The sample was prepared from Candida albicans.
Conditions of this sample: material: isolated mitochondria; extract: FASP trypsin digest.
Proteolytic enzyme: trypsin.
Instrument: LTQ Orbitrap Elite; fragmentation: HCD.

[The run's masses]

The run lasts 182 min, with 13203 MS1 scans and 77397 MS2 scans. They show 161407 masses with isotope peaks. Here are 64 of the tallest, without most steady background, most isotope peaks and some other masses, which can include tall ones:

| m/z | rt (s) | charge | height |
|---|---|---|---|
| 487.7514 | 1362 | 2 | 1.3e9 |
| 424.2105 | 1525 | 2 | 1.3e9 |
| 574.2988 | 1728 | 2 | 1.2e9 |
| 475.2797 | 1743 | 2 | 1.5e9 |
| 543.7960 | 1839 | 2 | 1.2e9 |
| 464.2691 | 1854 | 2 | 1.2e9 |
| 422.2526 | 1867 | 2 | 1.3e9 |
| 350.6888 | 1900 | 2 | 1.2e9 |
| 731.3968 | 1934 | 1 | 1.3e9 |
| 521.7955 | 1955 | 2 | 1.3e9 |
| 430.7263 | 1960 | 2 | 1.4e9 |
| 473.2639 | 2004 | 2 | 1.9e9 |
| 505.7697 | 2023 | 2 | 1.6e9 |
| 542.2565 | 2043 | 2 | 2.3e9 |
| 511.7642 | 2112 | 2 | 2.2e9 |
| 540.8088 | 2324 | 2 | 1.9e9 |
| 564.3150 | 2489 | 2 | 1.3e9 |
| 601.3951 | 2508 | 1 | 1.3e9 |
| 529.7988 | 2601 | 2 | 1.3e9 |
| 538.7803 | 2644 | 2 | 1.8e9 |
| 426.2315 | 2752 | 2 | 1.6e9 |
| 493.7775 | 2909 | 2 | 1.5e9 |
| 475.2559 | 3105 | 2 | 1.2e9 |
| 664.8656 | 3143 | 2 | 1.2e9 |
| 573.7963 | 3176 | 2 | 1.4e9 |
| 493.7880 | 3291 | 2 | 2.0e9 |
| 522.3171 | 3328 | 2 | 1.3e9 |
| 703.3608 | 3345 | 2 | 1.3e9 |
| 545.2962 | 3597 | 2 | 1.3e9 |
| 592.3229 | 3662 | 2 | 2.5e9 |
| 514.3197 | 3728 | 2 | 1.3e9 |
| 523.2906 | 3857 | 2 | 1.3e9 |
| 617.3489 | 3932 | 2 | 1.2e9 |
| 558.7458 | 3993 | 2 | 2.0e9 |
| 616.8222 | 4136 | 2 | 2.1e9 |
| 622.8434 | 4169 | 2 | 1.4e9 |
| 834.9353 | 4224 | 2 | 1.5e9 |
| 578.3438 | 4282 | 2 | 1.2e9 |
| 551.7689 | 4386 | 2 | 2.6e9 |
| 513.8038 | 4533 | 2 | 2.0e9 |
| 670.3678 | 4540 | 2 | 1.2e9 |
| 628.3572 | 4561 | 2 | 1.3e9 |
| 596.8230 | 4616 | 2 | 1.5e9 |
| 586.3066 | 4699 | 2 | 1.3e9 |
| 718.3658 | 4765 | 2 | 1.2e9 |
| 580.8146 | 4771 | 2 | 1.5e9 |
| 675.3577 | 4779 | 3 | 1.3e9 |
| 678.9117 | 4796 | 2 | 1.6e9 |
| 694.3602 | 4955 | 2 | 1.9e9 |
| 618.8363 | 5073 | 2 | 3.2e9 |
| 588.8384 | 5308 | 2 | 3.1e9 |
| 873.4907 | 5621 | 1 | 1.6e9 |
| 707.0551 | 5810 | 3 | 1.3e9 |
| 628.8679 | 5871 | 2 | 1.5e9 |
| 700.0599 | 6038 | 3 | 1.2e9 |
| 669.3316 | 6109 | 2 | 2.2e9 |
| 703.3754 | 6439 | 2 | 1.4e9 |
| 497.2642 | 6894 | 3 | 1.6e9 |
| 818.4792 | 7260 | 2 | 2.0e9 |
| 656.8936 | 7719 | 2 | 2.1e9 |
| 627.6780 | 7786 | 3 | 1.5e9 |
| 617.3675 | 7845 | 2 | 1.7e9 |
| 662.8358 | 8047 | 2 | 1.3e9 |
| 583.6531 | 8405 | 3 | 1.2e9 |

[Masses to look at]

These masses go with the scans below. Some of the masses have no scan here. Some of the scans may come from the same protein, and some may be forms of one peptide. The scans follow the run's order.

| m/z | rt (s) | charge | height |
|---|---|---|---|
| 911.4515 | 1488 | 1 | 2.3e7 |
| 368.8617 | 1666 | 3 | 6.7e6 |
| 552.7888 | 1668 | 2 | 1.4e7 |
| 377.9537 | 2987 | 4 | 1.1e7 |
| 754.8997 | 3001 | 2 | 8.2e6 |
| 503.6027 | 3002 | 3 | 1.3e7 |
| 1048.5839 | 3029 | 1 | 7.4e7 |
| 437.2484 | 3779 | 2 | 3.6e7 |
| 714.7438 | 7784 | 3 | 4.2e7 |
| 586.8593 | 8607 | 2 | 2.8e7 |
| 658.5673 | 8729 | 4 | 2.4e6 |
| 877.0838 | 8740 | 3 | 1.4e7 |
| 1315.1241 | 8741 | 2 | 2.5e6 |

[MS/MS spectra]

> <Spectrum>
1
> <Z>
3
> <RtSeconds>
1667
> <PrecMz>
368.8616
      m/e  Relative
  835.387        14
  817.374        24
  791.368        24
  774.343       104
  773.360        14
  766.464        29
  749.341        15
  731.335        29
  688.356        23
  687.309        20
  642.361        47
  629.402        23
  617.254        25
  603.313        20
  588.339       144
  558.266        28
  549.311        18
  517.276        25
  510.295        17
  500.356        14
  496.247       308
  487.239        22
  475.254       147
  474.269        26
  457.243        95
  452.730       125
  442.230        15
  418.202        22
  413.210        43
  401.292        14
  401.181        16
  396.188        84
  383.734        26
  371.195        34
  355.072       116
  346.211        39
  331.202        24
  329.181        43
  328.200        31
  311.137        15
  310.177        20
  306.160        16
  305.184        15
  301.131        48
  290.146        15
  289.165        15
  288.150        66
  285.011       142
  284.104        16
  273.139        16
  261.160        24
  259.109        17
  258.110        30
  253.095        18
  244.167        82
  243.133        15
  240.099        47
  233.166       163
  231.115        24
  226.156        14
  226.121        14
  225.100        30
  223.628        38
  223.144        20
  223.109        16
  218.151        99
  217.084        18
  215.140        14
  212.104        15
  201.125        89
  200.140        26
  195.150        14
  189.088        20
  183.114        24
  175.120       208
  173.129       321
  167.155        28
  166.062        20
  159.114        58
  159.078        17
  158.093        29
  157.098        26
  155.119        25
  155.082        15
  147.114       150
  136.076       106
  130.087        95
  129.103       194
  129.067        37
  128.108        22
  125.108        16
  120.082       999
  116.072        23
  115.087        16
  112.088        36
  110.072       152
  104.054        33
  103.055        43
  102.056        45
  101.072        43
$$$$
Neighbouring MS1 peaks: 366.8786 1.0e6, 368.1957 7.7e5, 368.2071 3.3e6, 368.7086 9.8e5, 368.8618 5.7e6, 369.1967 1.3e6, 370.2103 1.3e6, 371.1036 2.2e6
Best match: LSISEERDR - almost certain
Source protein: Small ribosomal subunit protein eS4 (RPS42, A0A1D8PCI6) (or a close relative)
Ion assignments:
175.120: y1
290.146: y2
223.628: y3++
288.150: y4++
791.368: y6
396.188: y6++
452.730: y7++
496.247: y8++
201.125: b2
158.093: y1-NH3
558.266: y4-NH3
687.309: y5-NH3
773.360: y6-H2O
774.343: y6-NH3
487.239: y8-H2O++
183.114: b2-H2O
173.129: a2
401.181: internal ERD
102.056: E immonium
112.088: R-NH3 immonium
Further peaks fit a co-eluting peptide: LSHHEVLLR [z=3] - y3 401.292, y4 500.356, y5 629.402, y6 766.464

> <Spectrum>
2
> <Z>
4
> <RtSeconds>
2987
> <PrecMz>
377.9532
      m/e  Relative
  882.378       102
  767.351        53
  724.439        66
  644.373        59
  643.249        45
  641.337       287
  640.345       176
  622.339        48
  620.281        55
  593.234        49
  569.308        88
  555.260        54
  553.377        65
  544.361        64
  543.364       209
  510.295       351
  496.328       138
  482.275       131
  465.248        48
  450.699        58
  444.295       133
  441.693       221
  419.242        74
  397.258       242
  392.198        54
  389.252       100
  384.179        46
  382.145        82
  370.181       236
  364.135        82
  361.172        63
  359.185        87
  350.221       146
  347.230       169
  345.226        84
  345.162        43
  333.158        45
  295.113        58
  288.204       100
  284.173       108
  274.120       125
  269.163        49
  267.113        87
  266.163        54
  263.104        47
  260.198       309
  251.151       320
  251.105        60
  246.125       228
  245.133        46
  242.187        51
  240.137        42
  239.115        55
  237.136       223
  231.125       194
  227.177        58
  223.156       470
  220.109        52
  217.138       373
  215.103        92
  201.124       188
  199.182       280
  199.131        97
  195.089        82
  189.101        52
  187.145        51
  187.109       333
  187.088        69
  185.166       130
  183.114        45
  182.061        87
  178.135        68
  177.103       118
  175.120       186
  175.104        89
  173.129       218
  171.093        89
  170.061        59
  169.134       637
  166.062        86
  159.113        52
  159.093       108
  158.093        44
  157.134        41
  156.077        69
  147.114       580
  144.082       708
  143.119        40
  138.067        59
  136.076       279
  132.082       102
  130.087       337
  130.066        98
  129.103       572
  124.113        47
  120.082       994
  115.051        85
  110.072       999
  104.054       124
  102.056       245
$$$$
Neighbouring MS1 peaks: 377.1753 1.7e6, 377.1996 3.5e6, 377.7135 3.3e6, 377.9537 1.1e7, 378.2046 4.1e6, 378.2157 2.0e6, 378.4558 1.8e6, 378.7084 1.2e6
Best match: EKHEGGFDLVHIK - almost certain
Source protein: Small ribosomal subunit protein eS4 (RPS42, A0A1D8PCI6)
Ion assignments:
147.114: y1
260.198: y2
397.258: y3
199.131: y3++
496.328: y4
724.439: y6
450.699: b8++
129.103: y1-H2O
130.087: y1-NH3
242.187: y2-H2O
240.137: b2-H2O
189.101: b3-H2O++
620.281: b6-H2O
767.351: b7-H2O
384.179: b7-H2O++
882.378: b8-H2O
441.693: b8-H2O++
102.056: a1
350.221: internal LVH
465.248: internal DLVH
110.072: H immonium
120.082: F immonium

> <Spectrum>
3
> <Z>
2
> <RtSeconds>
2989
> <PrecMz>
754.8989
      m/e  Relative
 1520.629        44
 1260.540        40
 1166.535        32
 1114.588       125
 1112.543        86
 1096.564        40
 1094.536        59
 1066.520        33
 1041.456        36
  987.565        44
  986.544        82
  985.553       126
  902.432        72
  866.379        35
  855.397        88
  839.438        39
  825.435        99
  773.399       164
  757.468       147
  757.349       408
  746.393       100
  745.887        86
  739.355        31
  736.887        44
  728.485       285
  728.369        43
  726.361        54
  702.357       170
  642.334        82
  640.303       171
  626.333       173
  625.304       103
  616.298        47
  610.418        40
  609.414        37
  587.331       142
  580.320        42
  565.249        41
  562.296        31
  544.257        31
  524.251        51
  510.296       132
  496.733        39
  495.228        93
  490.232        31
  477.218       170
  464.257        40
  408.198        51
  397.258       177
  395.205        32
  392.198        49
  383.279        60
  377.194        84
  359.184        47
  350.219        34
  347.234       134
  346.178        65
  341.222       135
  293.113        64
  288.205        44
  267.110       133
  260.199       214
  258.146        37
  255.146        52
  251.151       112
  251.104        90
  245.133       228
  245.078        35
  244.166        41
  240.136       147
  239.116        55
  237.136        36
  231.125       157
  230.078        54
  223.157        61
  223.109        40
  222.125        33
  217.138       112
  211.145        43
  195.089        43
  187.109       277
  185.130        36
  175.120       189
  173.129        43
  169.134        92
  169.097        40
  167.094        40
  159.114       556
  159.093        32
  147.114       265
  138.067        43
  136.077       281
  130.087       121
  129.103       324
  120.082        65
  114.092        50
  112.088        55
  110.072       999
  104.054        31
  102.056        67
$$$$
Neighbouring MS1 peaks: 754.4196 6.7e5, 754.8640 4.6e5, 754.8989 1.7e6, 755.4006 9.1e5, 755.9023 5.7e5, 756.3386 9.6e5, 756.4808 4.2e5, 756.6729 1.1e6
The same neutral mass as scan 2, in a different charge state and at about the same time. Recurring here: scan 2's y1, y2 and y3.
Best match: EKHEGGFDLVHIK - almost certain
Source protein: Small ribosomal subunit protein eS4 (RPS42, A0A1D8PCI6)
Ion assignments:
147.114: y1
260.199: y2
397.258: y3
609.414: y5
985.553: y9
1114.588: y10
626.333: y11++
258.146: b2
395.205: b3
524.251: b4
1112.543: b10
625.304: b11++
129.103: y1-H2O
130.087: y1-NH3
240.136: b2-H2O
377.194: b3-H2O
1094.536: b10-H2O
616.298: b11-H2O++
102.056: a1
746.393: p-NH3++
350.219: internal LVH
110.072: H immonium
120.082: F immonium

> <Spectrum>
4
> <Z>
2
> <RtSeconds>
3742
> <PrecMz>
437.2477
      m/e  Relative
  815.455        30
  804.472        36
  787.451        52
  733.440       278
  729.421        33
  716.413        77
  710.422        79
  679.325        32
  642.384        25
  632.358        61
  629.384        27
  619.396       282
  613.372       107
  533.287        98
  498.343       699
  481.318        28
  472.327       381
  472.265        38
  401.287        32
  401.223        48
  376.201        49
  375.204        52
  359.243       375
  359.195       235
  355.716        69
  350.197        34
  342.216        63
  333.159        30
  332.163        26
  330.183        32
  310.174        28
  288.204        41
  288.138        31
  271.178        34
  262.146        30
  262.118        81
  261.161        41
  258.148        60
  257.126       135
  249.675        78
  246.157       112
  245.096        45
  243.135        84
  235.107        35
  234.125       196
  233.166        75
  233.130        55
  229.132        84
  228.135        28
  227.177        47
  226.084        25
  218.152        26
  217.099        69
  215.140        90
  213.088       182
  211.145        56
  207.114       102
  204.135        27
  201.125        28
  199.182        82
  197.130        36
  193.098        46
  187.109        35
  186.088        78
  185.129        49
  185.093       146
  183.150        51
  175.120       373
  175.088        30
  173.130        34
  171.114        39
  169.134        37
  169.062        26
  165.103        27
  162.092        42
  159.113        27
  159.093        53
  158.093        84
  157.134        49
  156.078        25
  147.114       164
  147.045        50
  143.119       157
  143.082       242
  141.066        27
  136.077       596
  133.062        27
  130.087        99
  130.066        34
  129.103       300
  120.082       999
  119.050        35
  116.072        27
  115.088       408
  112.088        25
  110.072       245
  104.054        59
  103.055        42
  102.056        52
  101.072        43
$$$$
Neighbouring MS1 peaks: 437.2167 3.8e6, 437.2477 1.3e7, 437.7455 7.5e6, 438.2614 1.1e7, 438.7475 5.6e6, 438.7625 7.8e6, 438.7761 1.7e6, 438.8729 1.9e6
Best match: YPDPLIR - almost certain
Source protein: Small ribosomal subunit protein eS4 (RPS42, A0A1D8PCI6) (or a close relative)
Ion assignments:
175.120: y1
288.204: y2
401.287: y3
498.343: y4
249.675: y4++
613.372: y5
710.422: y6
355.716: y6++
158.093: y1-NH3
271.178: y2-NH3
481.318: y4-NH3
233.130: a2
112.088: R-NH3 immonium
136.077: Y immonium

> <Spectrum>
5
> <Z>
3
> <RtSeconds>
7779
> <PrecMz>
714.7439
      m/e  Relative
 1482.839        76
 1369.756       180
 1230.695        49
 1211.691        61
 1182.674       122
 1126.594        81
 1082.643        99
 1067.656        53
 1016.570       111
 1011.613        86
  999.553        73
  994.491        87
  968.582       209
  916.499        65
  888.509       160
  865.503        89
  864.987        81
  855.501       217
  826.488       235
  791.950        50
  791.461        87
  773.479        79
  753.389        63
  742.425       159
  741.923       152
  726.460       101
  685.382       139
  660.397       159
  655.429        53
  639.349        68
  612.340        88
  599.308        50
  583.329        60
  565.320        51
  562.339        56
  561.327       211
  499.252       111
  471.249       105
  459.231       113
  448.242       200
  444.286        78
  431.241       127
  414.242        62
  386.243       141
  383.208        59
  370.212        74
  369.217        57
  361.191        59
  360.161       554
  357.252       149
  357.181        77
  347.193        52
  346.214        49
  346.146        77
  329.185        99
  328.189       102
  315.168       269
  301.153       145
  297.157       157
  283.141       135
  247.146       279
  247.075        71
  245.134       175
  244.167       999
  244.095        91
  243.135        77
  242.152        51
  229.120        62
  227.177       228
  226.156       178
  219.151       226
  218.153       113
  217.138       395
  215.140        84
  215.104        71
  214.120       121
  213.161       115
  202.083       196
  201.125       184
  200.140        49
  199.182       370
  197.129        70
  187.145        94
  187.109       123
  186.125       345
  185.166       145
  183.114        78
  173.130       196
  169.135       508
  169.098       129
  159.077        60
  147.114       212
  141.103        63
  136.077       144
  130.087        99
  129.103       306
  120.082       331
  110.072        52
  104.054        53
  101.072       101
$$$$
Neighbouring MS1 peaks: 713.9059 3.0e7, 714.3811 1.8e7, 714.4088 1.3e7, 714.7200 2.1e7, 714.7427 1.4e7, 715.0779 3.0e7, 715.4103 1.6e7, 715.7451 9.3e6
Best match: LSNVFVIGTEAGKPWVSLPK - almost certain
Source protein: Small ribosomal subunit protein eS4 (RPS42, A0A1D8PCI6) (or a close relative)
Ion assignments:
147.114: y1
244.167: y2
357.252: y3
444.286: y4
826.488: y7
1011.613: y9
1082.643: y10
1211.691: y11
1369.756: y13
685.382: y13++
1482.839: y14
741.923: y14++
791.461: y15++
864.987: y16++
201.125: b2
315.168: b3
129.103: y1-H2O
130.087: y1-NH3
226.156: y2-H2O
183.114: b2-H2O
297.157: b3-H2O
173.130: a2
283.141: internal SNV-H2O
301.153: internal SNV
346.214: internal VFV
361.191: internal NVF
383.208: internal PWV
583.329: internal PWVSL
120.082: F immonium
742.425: y14++ isotope
Further peaks fit a co-eluting peptide: LLEDPANSATLQDLVLTEAK [z=3] - y2 218.153, b2 227.177, y3 347.193, y4 448.242, b4 471.249, y5 561.327, y6 660.397, y7 773.479, y8 888.509, y9 1016.570, y11 1230.695

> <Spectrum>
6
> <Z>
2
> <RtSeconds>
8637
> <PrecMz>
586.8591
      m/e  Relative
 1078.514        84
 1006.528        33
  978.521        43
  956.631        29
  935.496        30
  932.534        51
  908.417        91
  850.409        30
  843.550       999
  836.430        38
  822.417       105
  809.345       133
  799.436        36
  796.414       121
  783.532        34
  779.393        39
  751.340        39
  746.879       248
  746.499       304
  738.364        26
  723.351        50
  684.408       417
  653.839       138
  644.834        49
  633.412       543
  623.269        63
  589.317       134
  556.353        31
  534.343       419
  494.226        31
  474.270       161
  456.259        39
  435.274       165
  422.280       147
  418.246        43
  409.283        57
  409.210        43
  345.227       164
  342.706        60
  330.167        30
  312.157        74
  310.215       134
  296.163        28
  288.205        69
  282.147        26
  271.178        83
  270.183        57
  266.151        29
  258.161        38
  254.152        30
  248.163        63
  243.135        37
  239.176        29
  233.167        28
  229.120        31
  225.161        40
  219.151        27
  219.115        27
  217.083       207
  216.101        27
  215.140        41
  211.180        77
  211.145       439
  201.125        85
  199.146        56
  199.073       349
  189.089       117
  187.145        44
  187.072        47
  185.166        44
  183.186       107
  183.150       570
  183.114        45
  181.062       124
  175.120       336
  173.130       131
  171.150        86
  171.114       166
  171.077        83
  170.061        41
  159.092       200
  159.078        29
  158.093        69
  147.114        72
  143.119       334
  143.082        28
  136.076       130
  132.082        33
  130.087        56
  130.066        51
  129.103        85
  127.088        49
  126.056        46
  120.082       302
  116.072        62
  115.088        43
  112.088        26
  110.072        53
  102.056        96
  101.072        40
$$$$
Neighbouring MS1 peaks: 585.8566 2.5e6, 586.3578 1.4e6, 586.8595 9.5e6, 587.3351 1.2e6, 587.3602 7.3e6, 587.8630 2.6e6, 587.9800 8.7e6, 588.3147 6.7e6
Best match: ESLPLVVFLR - almost certain
Source protein: Small ribosomal subunit protein eS4 (RPS42, A0A1D8PCI6)
Ion assignments:
175.120: y1
288.205: y2
435.274: y3
534.343: y4
633.412: y5
746.499: y6
843.550: y7
422.280: y7++
956.631: y8
217.083: b2
330.167: b3
158.093: y1-NH3
271.178: y2-NH3
418.246: y3-NH3
199.073: b2-H2O
312.157: b3-H2O
409.210: b4-H2O
102.056: a1
189.089: a2
310.215: internal PLV
409.283: internal PLVV
556.353: internal PLVVF
112.088: R-NH3 immonium
120.082: F immonium

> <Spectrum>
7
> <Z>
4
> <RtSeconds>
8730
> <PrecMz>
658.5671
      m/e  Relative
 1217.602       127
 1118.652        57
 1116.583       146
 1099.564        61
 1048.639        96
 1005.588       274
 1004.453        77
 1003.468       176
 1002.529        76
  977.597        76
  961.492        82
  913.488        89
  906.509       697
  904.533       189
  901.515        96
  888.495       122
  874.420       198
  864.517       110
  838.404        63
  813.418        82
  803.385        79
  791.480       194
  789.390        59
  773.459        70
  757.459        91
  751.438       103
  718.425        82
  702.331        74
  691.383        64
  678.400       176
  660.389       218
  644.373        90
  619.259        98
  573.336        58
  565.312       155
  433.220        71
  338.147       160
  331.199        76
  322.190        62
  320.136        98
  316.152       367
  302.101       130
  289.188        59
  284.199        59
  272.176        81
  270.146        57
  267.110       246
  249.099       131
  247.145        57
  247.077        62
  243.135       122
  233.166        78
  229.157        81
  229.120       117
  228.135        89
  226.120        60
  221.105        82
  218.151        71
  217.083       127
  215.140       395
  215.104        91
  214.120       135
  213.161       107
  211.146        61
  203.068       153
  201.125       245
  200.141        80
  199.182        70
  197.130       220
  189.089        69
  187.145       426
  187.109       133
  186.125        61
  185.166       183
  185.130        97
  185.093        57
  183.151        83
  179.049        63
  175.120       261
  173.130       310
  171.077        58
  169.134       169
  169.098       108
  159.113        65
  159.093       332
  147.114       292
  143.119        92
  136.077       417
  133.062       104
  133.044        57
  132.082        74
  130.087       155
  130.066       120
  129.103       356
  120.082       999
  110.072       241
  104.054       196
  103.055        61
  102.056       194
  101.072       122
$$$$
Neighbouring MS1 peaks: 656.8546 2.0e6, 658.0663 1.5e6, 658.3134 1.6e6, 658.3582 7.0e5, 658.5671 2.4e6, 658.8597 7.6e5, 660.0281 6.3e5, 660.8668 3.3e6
Best match: TDTTYPAGFMDVITLEATNEHFR as its M+2 isotope - highly likely
Source protein: Small ribosomal subunit protein eS4 (RPS42, A0A1D8PCI6) (or a close relative)
Ion assignments:
175.120: y1
322.190: y2
702.331: y5
803.385: y6
874.420: y7
1003.468: y8
1217.602: y10
217.083: b2
189.089: a2
226.120: internal PAG
619.259: internal PAGFMD
102.056: E immonium
104.054: M immonium
110.072: H immonium
120.082: F immonium
136.077: Y immonium

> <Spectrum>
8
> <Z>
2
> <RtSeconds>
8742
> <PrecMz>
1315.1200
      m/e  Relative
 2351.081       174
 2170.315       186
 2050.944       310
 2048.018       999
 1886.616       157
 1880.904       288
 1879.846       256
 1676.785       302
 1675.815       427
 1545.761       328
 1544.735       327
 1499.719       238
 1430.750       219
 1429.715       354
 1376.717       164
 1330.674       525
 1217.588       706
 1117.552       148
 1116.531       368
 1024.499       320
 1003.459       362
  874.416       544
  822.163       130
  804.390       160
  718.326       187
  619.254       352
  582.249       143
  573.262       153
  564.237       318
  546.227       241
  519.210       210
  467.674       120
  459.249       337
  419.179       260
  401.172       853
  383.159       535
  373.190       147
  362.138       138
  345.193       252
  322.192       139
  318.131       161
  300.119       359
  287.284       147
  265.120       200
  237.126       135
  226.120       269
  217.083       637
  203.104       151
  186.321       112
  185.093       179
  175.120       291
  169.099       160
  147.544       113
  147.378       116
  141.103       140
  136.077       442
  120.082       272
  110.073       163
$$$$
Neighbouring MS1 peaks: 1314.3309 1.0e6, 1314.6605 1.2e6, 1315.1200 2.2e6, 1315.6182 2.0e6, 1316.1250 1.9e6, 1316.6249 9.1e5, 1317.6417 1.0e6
Best match: TDTTYPAGFMDVITLEATNEHFR - almost certain
Source protein: Small ribosomal subunit protein eS4 (RPS42, A0A1D8PCI6) (or a close relative)
Ion assignments:
175.120: y1
322.192: y2
459.249: y3
874.416: y7
1003.459: y8
1116.531: y9
1217.588: y10
1330.674: y11
1675.815: y14
2048.018: y18
1024.499: y18++
217.083: b2
318.131: b3
419.179: b4
582.249: b5
300.119: b3-H2O
401.172: b4-H2O
564.237: b5-H2O
141.103: internal PA-CO
169.099: internal PA
185.093: internal TT-H2O
203.104: internal TT
226.120: internal PAG
237.126: internal TY-CO
265.120: internal TY
373.190: internal PAGF
619.254: internal PAGFMD
110.073: H immonium
120.082: F immonium
136.077: Y immonium

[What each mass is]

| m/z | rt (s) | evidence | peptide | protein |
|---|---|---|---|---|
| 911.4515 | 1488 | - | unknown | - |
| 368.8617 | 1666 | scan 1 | LSISEERDR | RPS42 (or a close relative) |
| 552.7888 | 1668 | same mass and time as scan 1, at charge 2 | LSISEERDR | RPS42 (or a close relative) |
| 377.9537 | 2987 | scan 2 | EKHEGGFDLVHIK | RPS42 |
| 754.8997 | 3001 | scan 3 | EKHEGGFDLVHIK | RPS42 |
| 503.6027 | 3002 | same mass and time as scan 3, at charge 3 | EKHEGGFDLVHIK | RPS42 |
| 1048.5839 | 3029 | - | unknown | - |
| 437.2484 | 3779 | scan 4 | YPDPLIR | RPS42 (or a close relative) |
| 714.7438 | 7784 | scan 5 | LSNVFVIGTEAGKPWVSLPK | RPS42 (or a close relative) |
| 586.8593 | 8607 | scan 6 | ESLPLVVFLR | RPS42 |
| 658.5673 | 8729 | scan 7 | TDTTYPAGFMDVITLEATNEHFR as its M+2 isotope | RPS42 (or a close relative) |
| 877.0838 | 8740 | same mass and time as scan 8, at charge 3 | TDTTYPAGFMDVITLEATNEHFR | RPS42 (or a close relative) |
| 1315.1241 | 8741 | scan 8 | TDTTYPAGFMDVITLEATNEHFR | RPS42 (or a close relative) |

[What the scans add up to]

- Scans 1, 2, 3, 4, 5, 6, 7 and 8: 6 peptides of Small ribosomal subunit protein eS4 (RPS42, A0A1D8PCI6). These scans cover residues 40-49, 78-100, 149-155, 199-211, 222-241 and 247-255 of its 262 residues. 4 of the peptides could also come from a close relative.